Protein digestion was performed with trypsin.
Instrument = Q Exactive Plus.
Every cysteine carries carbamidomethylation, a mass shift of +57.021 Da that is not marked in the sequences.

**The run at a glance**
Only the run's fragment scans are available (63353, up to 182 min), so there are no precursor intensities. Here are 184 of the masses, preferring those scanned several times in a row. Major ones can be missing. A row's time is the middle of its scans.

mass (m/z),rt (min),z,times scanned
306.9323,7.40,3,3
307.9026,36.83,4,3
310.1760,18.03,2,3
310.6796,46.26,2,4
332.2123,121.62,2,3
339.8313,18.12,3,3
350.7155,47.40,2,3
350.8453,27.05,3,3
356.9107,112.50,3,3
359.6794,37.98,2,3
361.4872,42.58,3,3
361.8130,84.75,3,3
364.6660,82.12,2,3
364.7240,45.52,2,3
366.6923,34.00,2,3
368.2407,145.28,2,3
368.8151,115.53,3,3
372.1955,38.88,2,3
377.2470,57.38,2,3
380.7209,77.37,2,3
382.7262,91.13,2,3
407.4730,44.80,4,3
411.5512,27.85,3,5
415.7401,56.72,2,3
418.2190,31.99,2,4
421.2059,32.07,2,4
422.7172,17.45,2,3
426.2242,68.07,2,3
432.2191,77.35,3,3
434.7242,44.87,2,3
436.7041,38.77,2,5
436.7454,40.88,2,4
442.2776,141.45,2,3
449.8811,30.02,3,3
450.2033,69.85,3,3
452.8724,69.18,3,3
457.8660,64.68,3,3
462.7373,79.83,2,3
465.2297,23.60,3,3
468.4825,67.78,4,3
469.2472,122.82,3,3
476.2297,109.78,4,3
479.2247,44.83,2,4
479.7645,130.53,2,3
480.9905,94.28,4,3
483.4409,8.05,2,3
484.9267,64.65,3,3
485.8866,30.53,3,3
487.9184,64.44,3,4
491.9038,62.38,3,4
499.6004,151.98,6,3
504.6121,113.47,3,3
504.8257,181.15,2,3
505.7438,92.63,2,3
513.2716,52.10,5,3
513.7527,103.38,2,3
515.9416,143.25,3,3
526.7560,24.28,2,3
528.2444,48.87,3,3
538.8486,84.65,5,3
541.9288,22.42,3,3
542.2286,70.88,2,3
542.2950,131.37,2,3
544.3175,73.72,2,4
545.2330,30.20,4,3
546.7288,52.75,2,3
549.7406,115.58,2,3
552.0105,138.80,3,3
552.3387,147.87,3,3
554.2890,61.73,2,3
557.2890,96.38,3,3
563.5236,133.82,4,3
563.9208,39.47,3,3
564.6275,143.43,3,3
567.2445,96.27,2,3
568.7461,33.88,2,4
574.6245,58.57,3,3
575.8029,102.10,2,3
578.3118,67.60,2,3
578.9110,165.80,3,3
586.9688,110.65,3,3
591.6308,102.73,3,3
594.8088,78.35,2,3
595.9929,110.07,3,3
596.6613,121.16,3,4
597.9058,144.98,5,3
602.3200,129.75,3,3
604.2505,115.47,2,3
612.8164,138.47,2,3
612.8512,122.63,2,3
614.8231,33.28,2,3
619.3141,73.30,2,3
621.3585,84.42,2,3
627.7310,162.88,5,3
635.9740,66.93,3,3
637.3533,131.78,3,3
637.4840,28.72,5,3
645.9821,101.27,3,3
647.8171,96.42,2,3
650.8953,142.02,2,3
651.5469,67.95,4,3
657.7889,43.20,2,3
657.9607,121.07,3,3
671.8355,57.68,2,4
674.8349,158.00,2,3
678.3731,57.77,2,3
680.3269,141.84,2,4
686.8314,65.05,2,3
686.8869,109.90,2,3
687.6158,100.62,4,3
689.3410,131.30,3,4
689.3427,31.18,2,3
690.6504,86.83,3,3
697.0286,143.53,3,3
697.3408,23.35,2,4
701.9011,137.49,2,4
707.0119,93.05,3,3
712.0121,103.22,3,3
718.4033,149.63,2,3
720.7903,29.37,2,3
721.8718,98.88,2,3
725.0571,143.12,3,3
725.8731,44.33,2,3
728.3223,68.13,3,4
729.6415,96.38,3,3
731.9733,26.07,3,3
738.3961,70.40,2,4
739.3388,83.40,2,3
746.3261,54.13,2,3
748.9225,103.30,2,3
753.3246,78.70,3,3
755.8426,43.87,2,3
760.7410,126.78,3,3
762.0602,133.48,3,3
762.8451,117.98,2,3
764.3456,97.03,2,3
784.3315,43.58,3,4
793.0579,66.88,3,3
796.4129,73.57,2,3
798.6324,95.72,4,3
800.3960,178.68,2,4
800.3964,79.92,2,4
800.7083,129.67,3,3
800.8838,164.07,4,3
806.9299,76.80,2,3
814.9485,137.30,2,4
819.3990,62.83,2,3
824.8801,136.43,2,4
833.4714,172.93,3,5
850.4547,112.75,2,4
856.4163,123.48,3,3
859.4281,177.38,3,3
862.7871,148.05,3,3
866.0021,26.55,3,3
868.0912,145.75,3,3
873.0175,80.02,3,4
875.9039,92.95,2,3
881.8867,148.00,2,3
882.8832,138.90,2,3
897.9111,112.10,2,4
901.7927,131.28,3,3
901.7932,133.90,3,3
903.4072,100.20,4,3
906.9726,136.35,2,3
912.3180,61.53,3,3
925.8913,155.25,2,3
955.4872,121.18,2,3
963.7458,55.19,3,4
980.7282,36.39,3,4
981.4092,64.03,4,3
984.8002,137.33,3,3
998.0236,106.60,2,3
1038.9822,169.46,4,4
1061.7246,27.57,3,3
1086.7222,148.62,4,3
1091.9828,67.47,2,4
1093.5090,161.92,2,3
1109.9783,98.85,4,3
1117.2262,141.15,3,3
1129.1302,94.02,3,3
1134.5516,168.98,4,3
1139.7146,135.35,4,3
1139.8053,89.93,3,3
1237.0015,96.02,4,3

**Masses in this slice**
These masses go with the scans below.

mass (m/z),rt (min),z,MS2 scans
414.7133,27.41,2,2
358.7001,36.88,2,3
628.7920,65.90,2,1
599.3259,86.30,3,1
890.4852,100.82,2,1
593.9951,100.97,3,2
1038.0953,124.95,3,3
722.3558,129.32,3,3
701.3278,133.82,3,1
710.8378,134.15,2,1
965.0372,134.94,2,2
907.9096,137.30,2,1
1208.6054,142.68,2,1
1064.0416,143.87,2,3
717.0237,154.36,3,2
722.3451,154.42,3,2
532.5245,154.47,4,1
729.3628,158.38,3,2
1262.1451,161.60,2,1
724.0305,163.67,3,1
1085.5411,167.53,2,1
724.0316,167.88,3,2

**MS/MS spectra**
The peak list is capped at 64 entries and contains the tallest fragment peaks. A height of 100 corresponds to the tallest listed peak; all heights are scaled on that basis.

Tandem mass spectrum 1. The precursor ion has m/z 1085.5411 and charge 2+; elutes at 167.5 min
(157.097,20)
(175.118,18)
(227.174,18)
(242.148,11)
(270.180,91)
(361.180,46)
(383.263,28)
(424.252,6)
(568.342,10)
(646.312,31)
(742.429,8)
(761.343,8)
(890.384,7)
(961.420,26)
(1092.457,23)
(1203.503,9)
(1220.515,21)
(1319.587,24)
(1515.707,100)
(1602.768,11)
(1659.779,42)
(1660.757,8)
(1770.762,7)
What it could be:
#1 [Carbamyl]-IILQGSPVVQMAEDAVDGER	fairly confident, 90%
Ions assigned: b1 at 157.097 | y1 at 175.118 | internal IL at 227.174 | internal LQ at 242.148 | b2 at 270.180 | y3 at 361.180 | b3 at 383.263 | internal PVVQ at 424.252 | b5 at 568.342 | y6 at 646.312 | y7 at 761.343 | y8 at 890.384 | y9 at 961.420 | y10 at 1092.457 | y11-17 at 1203.503 | y11 at 1220.515 | y12 at 1319.587 | y14 at 1515.707

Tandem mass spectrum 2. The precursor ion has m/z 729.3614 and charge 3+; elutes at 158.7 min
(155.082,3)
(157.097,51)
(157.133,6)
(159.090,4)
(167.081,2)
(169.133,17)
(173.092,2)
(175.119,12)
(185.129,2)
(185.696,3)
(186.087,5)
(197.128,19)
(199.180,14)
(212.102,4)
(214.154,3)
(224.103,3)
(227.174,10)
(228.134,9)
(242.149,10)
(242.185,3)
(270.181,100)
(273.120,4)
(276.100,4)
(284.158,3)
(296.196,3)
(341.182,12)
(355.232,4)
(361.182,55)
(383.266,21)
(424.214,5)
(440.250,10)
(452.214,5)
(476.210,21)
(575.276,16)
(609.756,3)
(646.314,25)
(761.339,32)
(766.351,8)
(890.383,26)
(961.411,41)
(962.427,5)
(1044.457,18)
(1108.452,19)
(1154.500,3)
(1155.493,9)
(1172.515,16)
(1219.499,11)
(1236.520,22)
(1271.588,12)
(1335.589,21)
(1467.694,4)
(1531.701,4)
Compared with scan 1, this peptide measures about 15.99 Da heavier. The peaks in common include scan 1's b2, b3, y1, y3, y6, y7, y8 and y9. Shifted by that mass: that scan's y10 to 1108.452, y11 to 1236.520, y12 to 1335.589, y14 to 1531.701.
What it could be:
#1 [Carbamyl]-IILQGSPVVQM[Oxidation]AEDAVDGER	fairly confident, 85%
Ions assigned: b1 at 157.097 | internal PV-28 at 169.133 | y1 at 175.119 | internal QG at 186.087 | internal PV at 197.128 | internal IL-28 at 199.180 | internal LQ-28 at 214.154 | internal IL at 227.174 | internal VQ at 228.134 | internal LQ at 242.149 | a2 at 242.185 | b2 at 270.181 | internal QGS at 273.120 | internal QM[Oxidation] at 276.100 | internal SPV at 284.158 | internal PVV at 296.196 | internal GSPV at 341.182 | internal ILQ at 355.232 | y3 at 361.182 | b3 at 383.266 | y4 at 476.210 | y5 at 575.276 | y11-18^2 at 609.756 | y6 at 646.314 | y7 at 761.339 | y14^2 at 766.351 | y8 at 890.383 | y9 at 961.411 | y10-64 at 1044.457 | y10 at 1108.452 | y11-64 at 1172.515 | y11-17 at 1219.499 | y11 at 1236.520 | y12-64 at 1271.588 | y12 at 1335.589 | y14 at 1531.701

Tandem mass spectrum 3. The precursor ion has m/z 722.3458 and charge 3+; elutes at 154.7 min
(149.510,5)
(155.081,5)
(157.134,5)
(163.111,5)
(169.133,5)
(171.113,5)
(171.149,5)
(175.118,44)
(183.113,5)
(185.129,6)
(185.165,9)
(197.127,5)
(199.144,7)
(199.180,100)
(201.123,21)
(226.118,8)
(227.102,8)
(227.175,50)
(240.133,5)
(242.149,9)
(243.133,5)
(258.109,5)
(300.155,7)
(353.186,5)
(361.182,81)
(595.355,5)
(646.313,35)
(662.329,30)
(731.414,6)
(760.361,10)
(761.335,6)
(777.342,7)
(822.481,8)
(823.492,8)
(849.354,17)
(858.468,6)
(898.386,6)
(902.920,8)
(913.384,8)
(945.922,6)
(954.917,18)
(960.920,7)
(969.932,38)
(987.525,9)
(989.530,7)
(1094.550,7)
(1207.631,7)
What it could be:
#1 IILQGSPVVQMAEDAVDGER plus a calcium ion in place of two protons (+37.947 Da), site not determined	tentative, 40%
Ions assigned: internal PV-28 at 169.133 | internal AV at 171.113 | internal VV-28 at 171.149 | y1 at 175.118 | internal PV at 197.127 | internal VV at 199.144 | a2 at 199.180 | b2 at 227.175 | internal LQ at 242.149 | y3 at 361.182 | y6 at 646.313 | y7 at 761.335 | y16^2 at 849.354 | y17^2 at 913.384 | y18-18^2 at 960.920 | y18^2 at 969.932

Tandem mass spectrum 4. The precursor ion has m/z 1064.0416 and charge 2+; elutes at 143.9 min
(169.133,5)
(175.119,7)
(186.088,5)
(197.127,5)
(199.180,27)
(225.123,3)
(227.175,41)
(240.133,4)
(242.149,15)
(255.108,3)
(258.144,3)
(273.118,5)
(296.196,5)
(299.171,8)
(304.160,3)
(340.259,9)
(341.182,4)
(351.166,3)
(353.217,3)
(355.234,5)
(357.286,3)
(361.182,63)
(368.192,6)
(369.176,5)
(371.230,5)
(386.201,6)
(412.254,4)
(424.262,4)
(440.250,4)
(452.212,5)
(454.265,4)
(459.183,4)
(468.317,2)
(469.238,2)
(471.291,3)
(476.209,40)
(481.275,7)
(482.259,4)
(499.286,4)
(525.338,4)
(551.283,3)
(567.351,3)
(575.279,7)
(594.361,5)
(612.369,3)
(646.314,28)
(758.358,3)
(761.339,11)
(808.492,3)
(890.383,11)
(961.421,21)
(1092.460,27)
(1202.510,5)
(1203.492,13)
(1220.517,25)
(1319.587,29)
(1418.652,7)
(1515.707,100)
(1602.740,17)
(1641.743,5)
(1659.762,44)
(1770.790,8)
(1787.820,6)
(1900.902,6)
Compared with scan 1, this peptide measures about 43.00 Da lighter. The peaks in common include scan 1's y6, y7, y8, y9, y10, y11, y12 and y14. Shifted by that mass: scan 1's b2 to 227.175, b3 to 340.259, b5 to 525.338.
What it could be:
#1 IILQGSPVVQMAEDAVDGER	confident, 99%
Ions assigned: internal PV-28 at 169.133 | y1 at 175.119 | internal QG at 186.088 | internal PV at 197.127 | a2 at 199.180 | b2 at 227.175 | internal LQ at 242.149 | internal QGS-18 at 255.108 | internal QGS at 273.118 | internal PVV at 296.196 | internal LQG at 299.171 | y2 at 304.160 | b3 at 340.259 | internal GSPV at 341.182 | internal ILQ at 355.234 | y3 at 361.182 | internal LQGS at 386.201 | internal ILQG at 412.254 | y4-17 at 459.183 | b4 at 468.317 | y4 at 476.209 | b5 at 525.338 | y5 at 575.279 | b6-18 at 594.361 | b6 at 612.369 | y6 at 646.314 | y14^2 at 758.358 | y7 at 761.339 | b8 at 808.492 | y8 at 890.383 | y9 at 961.421 | y10 at 1092.460 | y11-18 at 1202.510 | y11-17 at 1203.492 | y11 at 1220.517 | y12 at 1319.587 | y13 at 1418.652 | y14 at 1515.707 | y15 at 1602.740 | y16-18 at 1641.743 | y16 at 1659.762 | y17-17 at 1770.790 | y17 at 1787.820 | y18 at 1900.902

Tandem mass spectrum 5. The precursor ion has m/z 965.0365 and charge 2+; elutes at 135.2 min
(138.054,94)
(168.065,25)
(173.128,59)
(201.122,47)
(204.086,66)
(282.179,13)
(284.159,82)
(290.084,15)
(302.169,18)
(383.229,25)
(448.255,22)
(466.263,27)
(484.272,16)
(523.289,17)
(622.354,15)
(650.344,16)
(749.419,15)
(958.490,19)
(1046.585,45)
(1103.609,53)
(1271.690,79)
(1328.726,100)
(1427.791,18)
What it could be:
#1 TVTVTVGPAGPTVVDFQLK	confident, 99%
Ions assigned: a2 at 173.128 | b2 at 201.122 | b3-18 at 284.159 | b3 at 302.169 | b4-18 at 383.229 | b5-18 at 484.272 | internal PAGPTV at 523.289 | y5 at 650.344 | y6 at 749.419 | y9 at 1046.585 | y10 at 1103.609 | y12 at 1271.690 | y13 at 1328.726 | y14 at 1427.791

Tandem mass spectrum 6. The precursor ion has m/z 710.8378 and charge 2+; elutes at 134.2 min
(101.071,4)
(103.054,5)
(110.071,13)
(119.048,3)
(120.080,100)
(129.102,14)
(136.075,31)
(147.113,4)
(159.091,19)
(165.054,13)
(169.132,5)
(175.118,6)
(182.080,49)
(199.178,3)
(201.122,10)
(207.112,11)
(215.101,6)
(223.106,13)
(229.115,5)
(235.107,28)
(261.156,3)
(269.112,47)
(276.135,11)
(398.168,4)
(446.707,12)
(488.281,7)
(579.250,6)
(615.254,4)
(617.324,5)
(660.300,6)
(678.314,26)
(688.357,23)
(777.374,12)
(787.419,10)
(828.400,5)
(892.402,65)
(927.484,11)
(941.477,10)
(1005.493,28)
What it could be:
#1 M[Oxidation]KTDSVVDLFSY	confident, 99%
Ions assigned: immonium F at 120.080 | immonium Y at 136.075 | y1 at 182.080 | internal DL-28 at 201.122 | internal FS-28 at 207.112 | internal VD at 215.101 | internal DL at 229.115 | internal FS at 235.107 | internal LF at 261.156 | y2 at 269.112 | b2 at 276.135 | y3-18 at 398.168 | b8^2 at 446.707 | b5 at 579.250 | b6-18 at 660.300 | b6 at 678.314 | b7 at 777.374 | b8-64 at 828.400 | b8 at 892.402 | b9 at 1005.493

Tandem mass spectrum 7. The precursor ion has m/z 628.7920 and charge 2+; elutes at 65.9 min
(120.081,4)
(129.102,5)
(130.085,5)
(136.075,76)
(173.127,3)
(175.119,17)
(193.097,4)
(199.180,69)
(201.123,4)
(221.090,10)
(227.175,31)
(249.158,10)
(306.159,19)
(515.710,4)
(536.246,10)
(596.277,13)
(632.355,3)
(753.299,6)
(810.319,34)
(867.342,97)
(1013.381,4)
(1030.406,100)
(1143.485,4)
What it could be:
#1 LLYGGGCTEMR	confident, 99%
Ions assigned: immonium Y at 136.075 | y1 at 175.119 | internal YG-28 at 193.097 | a2 at 199.180 | internal YG at 221.090 | b2 at 227.175 | y2 at 306.159 | y9^2 at 515.710 | y4 at 536.246 | y6 at 753.299 | y7 at 810.319 | y8 at 867.342 | y9-17 at 1013.381 | y9 at 1030.406 | y10 at 1143.485

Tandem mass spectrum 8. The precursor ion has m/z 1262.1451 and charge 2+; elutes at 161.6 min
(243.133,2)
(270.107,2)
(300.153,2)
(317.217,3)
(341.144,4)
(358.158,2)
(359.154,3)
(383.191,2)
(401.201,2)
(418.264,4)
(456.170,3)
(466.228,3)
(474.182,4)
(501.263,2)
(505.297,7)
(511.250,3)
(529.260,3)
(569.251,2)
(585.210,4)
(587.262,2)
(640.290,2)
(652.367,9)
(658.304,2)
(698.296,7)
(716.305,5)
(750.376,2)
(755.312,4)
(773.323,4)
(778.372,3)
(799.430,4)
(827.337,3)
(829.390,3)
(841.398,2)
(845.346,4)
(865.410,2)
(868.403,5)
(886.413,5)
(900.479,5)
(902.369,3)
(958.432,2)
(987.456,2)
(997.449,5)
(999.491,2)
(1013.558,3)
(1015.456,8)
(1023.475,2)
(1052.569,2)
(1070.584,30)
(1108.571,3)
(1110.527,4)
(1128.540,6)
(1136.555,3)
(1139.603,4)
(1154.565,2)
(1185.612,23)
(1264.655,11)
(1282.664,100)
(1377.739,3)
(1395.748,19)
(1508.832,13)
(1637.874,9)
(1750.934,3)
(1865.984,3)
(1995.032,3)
What it could be:
#1 GIETGAEDLEILPN[Deamidated]GLTFFSTGLK	confident, 99%
Ions assigned: internal IE at 243.133 | internal PN[Deamidated]G at 270.107 | b3 at 300.153 | y3 at 317.217 | internal EDL at 358.158 | internal ETGA at 359.154 | b4-18 at 383.191 | b4 at 401.201 | y4 at 418.264 | a6 at 501.263 | y5 at 505.297 | b6-18 at 511.250 | b6 at 529.260 | b7-18 at 640.290 | y6 at 652.367 | b7 at 658.304 | b8-18 at 755.312 | b8 at 773.323 | y7 at 799.430 | b9-18 at 868.403 | b9 at 886.413 | y8 at 900.479 | a10 at 987.456 | b10-18 at 997.449 | y9 at 1013.558 | b10 at 1015.456 | y10-18 at 1052.569 | y10 at 1070.584 | b11-18 at 1110.527 | b11 at 1128.540 | y11 at 1185.612 | y12-18 at 1264.655 | y12 at 1282.664 | y13-18 at 1377.739 | y13 at 1395.748 | y14 at 1508.832 | y15 at 1637.874 | y17 at 1865.984 | y18 at 1995.032

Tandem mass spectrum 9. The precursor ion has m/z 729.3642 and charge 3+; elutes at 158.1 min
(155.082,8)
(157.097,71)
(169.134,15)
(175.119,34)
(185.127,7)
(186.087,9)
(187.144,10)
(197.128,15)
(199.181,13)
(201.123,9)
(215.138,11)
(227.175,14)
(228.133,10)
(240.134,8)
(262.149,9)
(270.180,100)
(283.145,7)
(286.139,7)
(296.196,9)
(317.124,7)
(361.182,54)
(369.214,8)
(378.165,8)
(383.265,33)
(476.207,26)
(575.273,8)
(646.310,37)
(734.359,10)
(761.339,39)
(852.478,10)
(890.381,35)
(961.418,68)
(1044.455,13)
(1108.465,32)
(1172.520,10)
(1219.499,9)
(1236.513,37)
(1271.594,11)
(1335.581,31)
Same precursor as scan 2. Recurring here: that scan's y4, y5, y6, y7, y8, y9, y11 and y12.
What it could be:
#1 [Carbamyl]-IILQGSPVVQM[Oxidation]AEDAVDGER	fairly confident, 85%
Ions assigned: b1 at 157.097 | internal PV-28 at 169.134 | y1 at 175.119 | internal QG at 186.087 | internal PV at 197.128 | internal IL-28 at 199.181 | internal IL at 227.175 | internal VQ at 228.133 | b2 at 270.180 | internal DAV at 286.139 | internal PVV at 296.196 | y3 at 361.182 | b3 at 383.265 | y4 at 476.207 | y5 at 575.273 | y6 at 646.310 | y7 at 761.339 | y8 at 890.381 | y9 at 961.418 | y10-64 at 1044.455 | y11-64 at 1172.520 | y11 at 1236.513 | y12 at 1335.581

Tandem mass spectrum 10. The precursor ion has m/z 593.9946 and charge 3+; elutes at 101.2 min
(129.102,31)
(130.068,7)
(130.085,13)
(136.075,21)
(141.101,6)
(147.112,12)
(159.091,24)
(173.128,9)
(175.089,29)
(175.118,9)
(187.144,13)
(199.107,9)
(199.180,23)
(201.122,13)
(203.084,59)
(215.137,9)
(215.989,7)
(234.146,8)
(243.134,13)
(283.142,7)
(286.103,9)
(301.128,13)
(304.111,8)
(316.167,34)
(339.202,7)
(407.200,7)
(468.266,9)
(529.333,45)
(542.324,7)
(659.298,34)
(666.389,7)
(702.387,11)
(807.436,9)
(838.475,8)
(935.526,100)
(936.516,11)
What it could be:
#1 MALLESSLPATHPVVSK	confident, 99%
Ions assigned: y1-18 at 129.102 | y1-17 at 130.085 | y1 at 147.112 | internal SL-28 at 173.128 | a2 at 175.089 | internal SL at 201.122 | b2 at 203.084 | internal LE-28 at 215.137 | y2 at 234.146 | internal LE at 243.134 | internal ESS-18 at 286.103 | internal ESS at 304.111 | b3 at 316.167 | internal PATH at 407.200 | y9^2 at 468.266 | y5 at 529.333 | y6 at 666.389 | y8 at 838.475 | y9 at 935.526

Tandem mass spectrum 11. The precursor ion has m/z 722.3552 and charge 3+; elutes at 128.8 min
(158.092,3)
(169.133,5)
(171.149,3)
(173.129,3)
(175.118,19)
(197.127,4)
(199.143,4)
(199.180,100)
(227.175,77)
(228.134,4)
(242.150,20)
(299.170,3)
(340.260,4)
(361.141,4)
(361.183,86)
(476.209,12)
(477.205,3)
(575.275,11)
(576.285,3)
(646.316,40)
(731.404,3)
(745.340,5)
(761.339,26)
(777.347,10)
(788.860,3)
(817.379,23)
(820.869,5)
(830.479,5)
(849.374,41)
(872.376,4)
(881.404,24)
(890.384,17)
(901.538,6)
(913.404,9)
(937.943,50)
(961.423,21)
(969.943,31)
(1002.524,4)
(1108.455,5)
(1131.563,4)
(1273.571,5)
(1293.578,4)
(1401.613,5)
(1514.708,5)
What it could be: unidentified

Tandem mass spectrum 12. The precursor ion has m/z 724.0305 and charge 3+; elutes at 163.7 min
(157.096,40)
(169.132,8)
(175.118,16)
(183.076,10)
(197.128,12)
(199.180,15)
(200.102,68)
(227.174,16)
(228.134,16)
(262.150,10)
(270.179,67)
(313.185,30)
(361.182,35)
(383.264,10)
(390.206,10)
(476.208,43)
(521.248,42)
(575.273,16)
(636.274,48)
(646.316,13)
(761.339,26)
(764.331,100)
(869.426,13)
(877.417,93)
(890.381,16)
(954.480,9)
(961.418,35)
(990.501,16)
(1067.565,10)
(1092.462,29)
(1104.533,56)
The same neutral mass as scan 1, at another charge, but 4 min earlier. Shared peaks include that scan's b3, y1, y3, y6, y7, y8, y9 and y10.
What it could be:
#1 [Carbamyl]-IILQGSPVVQMAEDAVDGER	fairly confident, 90%
Ions assigned: b1 at 157.096 | y1 at 175.118 | b2 at 270.179 | y3 at 361.182 | b3 at 383.264 | y4 at 476.208 | y5 at 575.273 | y6 at 646.316 | y7 at 761.339 | y8 at 890.381 | y9 at 961.418 | y10 at 1092.462

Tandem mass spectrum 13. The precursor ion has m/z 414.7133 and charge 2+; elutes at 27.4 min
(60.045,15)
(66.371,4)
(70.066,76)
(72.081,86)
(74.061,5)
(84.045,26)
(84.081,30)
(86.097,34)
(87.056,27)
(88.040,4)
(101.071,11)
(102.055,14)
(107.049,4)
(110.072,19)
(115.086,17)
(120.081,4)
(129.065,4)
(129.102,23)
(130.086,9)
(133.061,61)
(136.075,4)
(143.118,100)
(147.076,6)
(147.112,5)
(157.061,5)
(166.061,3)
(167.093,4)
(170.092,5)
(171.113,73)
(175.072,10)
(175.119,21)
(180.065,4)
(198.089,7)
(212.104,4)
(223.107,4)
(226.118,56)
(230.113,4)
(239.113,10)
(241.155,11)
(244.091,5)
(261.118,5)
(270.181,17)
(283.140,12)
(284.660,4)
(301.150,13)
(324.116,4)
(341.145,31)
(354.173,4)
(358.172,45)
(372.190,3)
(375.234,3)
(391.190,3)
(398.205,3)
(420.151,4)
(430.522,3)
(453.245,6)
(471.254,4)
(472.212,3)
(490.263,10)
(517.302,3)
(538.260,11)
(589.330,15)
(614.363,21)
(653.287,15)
What it could be:
#1 AVVSNPQN	confident, 99%
Ions assigned: immonium S at 60.045 | immonium P at 70.066 | immonium V at 72.081 | immonium Q-17 at 84.045 | immonium N at 87.056 | immonium Q at 101.071 | y1 at 133.061 | a2 at 143.118 | b2 at 171.113 | internal NP at 212.104 | internal PQ at 226.118 | y2-17 at 244.091 | y2 at 261.118 | b3 at 270.181 | internal VSN-18 at 283.140 | internal VSN at 301.150 | y3-17 at 341.145 | y3 at 358.172 | internal VSNP at 398.205 | b5-18 at 453.245 | b5 at 471.254 | y4 at 472.212

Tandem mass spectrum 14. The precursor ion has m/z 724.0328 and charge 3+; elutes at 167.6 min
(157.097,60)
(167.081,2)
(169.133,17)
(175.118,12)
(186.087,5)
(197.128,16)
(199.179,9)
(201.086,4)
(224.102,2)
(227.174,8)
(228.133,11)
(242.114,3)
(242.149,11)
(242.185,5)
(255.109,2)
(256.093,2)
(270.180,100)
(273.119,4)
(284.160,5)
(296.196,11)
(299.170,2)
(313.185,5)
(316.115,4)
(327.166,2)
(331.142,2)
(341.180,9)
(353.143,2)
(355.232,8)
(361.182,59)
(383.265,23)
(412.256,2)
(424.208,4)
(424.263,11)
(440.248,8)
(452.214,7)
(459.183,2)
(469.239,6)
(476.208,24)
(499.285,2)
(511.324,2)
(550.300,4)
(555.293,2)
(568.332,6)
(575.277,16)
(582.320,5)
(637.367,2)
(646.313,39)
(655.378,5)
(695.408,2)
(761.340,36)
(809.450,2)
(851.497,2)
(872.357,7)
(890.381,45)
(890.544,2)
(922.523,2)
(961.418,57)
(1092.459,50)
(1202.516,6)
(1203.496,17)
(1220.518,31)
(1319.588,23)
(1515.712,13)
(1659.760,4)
Same precursor as scan 12, but 4 min later. Recurring here: scan 12's y3, y4, y5, y6, y7, y8, y9 and y10.
What it could be:
#1 [Carbamyl]-IILQGSPVVQMAEDAVDGER	fairly confident, 90%
Ions assigned: b1 at 157.097 | internal PV-28 at 169.133 | y1 at 175.118 | internal QG at 186.087 | internal PV at 197.128 | internal IL-28 at 199.179 | internal AE at 201.086 | internal GSP-18 at 224.102 | internal IL at 227.174 | internal VQ at 228.133 | internal GSP at 242.114 | internal LQ at 242.149 | a2 at 242.185 | internal QGS-18 at 255.109 | b2 at 270.180 | internal QGS at 273.119 | internal SPV at 284.160 | internal PVV at 296.196 | internal LQG at 299.170 | internal AED at 316.115 | internal QMA at 331.142 | internal GSPV at 341.180 | internal ILQ at 355.232 | y3 at 361.182 | b3 at 383.265 | internal ILQG at 412.256 | y4-17 at 459.183 | y4 at 476.208 | b4 at 511.324 | internal PVVQM at 555.293 | y5 at 575.277 | b6-18 at 637.367 | y6 at 646.313 | b6 at 655.378 | y7 at 761.340 | b8 at 851.497 | y8 at 890.381 | y9 at 961.418 | y10 at 1092.459 | y11-18 at 1202.516 | y11-17 at 1203.496 | y11 at 1220.518 | y12 at 1319.588 | y14 at 1515.712 | y16 at 1659.760

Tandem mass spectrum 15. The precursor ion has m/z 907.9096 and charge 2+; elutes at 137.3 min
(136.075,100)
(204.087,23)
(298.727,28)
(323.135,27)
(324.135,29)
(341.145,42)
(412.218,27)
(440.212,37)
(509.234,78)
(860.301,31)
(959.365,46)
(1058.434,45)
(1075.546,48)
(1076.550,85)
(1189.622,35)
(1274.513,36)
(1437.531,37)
What it could be:
#1 GHETCM[Oxidation]GAVVSEYFVL	fairly confident, 90%
Ions assigned: immonium Y at 136.075 | b3 at 324.135 | b8 at 860.301 | b9 at 959.365 | b10 at 1058.434 | b12 at 1274.513

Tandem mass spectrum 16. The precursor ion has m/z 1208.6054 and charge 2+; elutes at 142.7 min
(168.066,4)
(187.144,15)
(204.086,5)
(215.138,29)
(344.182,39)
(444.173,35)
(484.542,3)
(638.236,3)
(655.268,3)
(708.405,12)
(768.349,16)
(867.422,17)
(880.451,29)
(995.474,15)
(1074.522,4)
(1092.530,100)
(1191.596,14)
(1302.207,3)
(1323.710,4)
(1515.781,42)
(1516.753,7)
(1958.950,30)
What it could be: no confident match

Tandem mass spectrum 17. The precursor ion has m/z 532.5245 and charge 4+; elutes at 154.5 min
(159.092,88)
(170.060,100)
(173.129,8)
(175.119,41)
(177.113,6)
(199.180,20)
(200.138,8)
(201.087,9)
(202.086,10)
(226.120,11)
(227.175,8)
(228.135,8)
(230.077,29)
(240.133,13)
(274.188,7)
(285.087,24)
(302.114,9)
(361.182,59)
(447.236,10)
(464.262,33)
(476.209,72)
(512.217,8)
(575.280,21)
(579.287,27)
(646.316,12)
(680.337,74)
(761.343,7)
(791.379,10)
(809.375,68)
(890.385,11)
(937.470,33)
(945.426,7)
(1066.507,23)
Same neutral mass as scan 4, in a different charge state, but 11 min later. The peaks in common include that scan's b2, y1, y3, y4, y5, y6, y7 and y8.
What it could be:
#1 IILQGSPVVQMAEDAVDGER	fairly confident, 90%
Ions assigned: y1 at 175.119 | a2 at 199.180 | b2 at 227.175 | y3 at 361.182 | y4 at 476.209 | y5 at 575.280 | y6 at 646.316 | y7 at 761.343 | y8 at 890.385

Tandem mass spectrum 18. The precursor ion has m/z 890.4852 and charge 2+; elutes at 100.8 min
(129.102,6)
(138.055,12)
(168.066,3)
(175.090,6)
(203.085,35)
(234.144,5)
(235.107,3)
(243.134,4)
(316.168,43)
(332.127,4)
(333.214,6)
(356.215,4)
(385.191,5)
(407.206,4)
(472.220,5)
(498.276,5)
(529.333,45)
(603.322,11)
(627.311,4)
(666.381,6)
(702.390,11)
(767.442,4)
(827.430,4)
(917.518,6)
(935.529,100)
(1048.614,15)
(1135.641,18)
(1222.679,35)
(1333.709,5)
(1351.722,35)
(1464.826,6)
The same neutral mass as scan 10, at another charge and at about the same time. Shared peaks include scan 10's b2, b3, y2, y5 and y9.
What it could be:
#1 MALLESSLPATHPVVSK	confident, 99%
Ions assigned: y1-18 at 129.102 | a2 at 175.090 | b2 at 203.085 | y2 at 234.144 | internal LE at 243.134 | b3 at 316.168 | y3 at 333.214 | internal LLE at 356.215 | internal PATH at 407.206 | y5 at 529.333 | internal PATHPV at 603.322 | b6-18 at 627.311 | y7 at 767.442 | b8-18 at 827.430 | y9-18 at 917.518 | y9 at 935.529 | y10 at 1048.614 | y11 at 1135.641 | y12 at 1222.679 | y13-18 at 1333.709 | y13 at 1351.722

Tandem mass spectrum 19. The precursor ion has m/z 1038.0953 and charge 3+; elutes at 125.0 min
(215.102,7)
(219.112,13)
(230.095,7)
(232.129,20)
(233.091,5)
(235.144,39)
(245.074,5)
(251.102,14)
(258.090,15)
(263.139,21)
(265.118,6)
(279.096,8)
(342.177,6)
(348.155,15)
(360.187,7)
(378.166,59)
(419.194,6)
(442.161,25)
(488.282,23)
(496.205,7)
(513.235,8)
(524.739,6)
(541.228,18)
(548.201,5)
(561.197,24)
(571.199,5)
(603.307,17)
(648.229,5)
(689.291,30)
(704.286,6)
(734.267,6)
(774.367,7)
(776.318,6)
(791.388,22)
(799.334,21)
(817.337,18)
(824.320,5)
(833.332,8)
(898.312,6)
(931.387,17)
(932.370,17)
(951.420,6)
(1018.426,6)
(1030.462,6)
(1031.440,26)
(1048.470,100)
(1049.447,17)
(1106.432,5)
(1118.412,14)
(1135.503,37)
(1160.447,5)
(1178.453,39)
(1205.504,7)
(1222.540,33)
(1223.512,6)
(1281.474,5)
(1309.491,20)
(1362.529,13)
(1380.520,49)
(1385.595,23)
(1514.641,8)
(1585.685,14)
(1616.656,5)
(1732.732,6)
What it could be:
#1 VYDYYETDEMAFAEYSSPCSTDKQNV	confident, 99%
Ions assigned: y2-17 at 215.102 | internal AF at 219.112 | internal PC-28 at 230.095 | y2 at 232.129 | internal YS-18 at 233.091 | a2 at 235.144 | internal DE at 245.074 | internal YS at 251.102 | internal PC at 258.090 | b2 at 263.139 | internal YD at 279.096 | y3-18 at 342.177 | internal FAE at 348.155 | y3 at 360.187 | b3 at 378.166 | internal AFAE at 419.194 | internal YDY at 442.161 | y4 at 488.282 | a4 at 513.235 | y9^2 at 524.739 | b4 at 541.228 | internal PCSTD at 561.197 | internal DYYE at 571.199 | y5 at 603.307 | internal PCSTDK at 689.291 | b5 at 704.286 | y7-17 at 774.367 | y7 at 791.388 | b6 at 833.332 | y8 at 951.420 | y9-18 at 1030.462 | y9-17 at 1031.440 | y9 at 1048.470 | y10 at 1135.503 | b9-18 at 1160.447 | b9 at 1178.453 | y11-17 at 1205.504 | y11 at 1222.540 | b10 at 1309.491 | b11-18 at 1362.529 | b11 at 1380.520 | y12 at 1385.595 | y13 at 1514.641 | y14 at 1585.685 | y15 at 1732.732

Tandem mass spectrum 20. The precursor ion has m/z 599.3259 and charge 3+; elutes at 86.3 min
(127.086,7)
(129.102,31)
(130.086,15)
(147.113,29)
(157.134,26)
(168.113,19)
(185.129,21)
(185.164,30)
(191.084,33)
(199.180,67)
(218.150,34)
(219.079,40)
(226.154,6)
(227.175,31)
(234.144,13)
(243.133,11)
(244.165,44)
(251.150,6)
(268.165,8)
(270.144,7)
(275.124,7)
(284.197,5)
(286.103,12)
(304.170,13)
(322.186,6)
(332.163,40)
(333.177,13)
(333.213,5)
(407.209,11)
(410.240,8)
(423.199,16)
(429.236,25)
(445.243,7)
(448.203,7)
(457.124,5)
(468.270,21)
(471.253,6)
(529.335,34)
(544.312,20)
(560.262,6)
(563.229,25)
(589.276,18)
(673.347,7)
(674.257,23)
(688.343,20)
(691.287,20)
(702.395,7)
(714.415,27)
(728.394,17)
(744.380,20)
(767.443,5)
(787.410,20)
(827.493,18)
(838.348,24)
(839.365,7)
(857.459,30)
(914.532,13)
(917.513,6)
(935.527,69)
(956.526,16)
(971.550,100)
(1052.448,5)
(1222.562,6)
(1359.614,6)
Against scan 10, the neutral mass is about 15.99 Da heavier. Recurring here: that scan's y1, y2, y5, y9 and y9^2. Shifted by that mass: that scan's b2 to 219.079, b3 to 332.163.
What it could be:
#1 M[Oxidation]ALLESSLPATHPVVSK	confident, 99%
Ions assigned: y1-18 at 129.102 | y1-17 at 130.086 | y1 at 147.113 | a2 at 191.084 | b2 at 219.079 | y2 at 234.144 | b3-64 at 268.165 | internal PAT at 270.144 | a3 at 304.170 | b3 at 332.163 | y3 at 333.213 | b4 at 445.243 | y9^2 at 468.270 | y5 at 529.335 | y7 at 767.443 | y9-18 at 917.513 | y9 at 935.527

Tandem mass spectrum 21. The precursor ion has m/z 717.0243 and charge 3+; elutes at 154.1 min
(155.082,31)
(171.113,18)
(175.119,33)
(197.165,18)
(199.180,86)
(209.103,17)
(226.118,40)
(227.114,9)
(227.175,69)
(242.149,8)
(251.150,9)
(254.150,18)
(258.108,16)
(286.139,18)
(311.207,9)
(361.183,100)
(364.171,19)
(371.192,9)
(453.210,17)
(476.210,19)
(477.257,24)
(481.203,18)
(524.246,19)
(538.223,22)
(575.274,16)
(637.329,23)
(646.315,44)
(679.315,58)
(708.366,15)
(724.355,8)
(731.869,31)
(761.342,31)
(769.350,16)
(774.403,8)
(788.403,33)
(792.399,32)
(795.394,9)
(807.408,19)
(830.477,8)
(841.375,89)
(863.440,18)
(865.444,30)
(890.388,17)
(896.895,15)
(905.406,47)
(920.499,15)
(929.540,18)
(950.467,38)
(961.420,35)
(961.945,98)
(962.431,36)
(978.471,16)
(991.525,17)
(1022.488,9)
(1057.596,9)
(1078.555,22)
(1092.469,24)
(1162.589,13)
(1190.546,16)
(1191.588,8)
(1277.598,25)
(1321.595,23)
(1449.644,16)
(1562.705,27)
What it could be: not identified

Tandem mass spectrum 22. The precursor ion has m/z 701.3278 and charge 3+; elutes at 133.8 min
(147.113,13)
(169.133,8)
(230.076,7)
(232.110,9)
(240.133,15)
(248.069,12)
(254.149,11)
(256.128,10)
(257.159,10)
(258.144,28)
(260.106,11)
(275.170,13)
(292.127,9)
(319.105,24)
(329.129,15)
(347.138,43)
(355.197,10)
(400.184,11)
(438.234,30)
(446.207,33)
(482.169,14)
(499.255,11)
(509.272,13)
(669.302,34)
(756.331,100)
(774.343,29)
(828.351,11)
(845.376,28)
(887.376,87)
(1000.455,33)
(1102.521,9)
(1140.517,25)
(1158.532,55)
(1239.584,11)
What it could be:
#1 VSCVVNDAVGTLMSCAYQK	confident, 99%
Ions assigned: y1 at 147.113 | internal ND at 230.076 | internal CV-28 at 232.110 | internal SC at 248.069 | y2-18 at 257.159 | y2-17 at 258.144 | internal CV at 260.106 | y2 at 275.170 | internal YQ at 292.127 | internal SCA at 319.105 | b3-18 at 329.129 | b3 at 347.138 | internal VNDA at 400.184 | y3 at 438.234 | b4 at 446.207 | internal SCAY at 482.169 | y4 at 509.272 | y5 at 669.302 | y6 at 756.331 | b7 at 774.343 | b8-17 at 828.351 | b8 at 845.376 | y7 at 887.376 | y8 at 1000.455 | b11 at 1102.521 | y10-18 at 1140.517 | y10 at 1158.532 | y11-18 at 1239.584

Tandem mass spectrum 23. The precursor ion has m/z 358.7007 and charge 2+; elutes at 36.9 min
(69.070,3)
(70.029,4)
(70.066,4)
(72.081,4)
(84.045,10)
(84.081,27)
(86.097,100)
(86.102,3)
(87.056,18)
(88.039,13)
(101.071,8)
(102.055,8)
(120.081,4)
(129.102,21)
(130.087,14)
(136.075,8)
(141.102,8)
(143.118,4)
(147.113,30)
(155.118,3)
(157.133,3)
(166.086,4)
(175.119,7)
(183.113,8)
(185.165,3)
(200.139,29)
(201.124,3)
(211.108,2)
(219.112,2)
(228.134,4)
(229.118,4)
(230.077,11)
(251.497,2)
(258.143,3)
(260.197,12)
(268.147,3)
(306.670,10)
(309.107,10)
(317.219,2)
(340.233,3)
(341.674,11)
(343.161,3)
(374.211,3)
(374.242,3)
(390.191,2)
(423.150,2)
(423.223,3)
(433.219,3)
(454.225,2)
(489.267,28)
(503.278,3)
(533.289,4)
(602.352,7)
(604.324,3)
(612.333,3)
What it could be:
#1 NLGDGLK	fairly confident, 95%
Ions assigned: immonium K-17 at 84.081 | immonium L/I at 86.097 | a1 at 87.056 | immonium D at 88.039 | y1-18 at 129.102 | y1-17 at 130.087 | y1 at 147.113 | a2 at 200.139 | b2-17 at 211.108 | b2 at 228.134 | internal GDG at 230.077 | y2 at 260.197 | y3 at 317.219 | internal LGDG at 343.161 | y5 at 489.267 | y6 at 602.352

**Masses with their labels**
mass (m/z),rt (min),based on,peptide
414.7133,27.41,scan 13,AVVSNPQN
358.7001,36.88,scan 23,NLGDGLK
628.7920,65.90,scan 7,LLYGGGCTEMR
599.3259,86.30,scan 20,M[Oxidation]ALLESSLPATHPVVSK
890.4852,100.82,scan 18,MALLESSLPATHPVVSK
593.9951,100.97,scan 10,MALLESSLPATHPVVSK
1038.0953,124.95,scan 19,VYDYYETDEMAFAEYSSPCSTDKQNV
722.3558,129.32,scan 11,no label
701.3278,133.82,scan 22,VSCVVNDAVGTLMSCAYQK
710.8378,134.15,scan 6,M[Oxidation]KTDSVVDLFSY
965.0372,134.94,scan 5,TVTVTVGPAGPTVVDFQLK
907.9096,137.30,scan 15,GHETCM[Oxidation]GAVVSEYFVL
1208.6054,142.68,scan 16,no label
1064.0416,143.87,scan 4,IILQGSPVVQMAEDAVDGER
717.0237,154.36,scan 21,no label
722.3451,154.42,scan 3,IILQGSPVVQMAEDAVDGER with a calcium ion in place of two protons (+37.947 Da); the site is not settled (only a guess)
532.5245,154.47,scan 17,IILQGSPVVQMAEDAVDGER
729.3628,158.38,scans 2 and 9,[Carbamyl]-IILQGSPVVQM[Oxidation]AEDAVDGER
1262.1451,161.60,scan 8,GIETGAEDLEILPN[Deamidated]GLTFFSTGLK
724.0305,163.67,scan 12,[Carbamyl]-IILQGSPVVQMAEDAVDGER
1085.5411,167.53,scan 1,[Carbamyl]-IILQGSPVVQMAEDAVDGER
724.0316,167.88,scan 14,[Carbamyl]-IILQGSPVVQMAEDAVDGER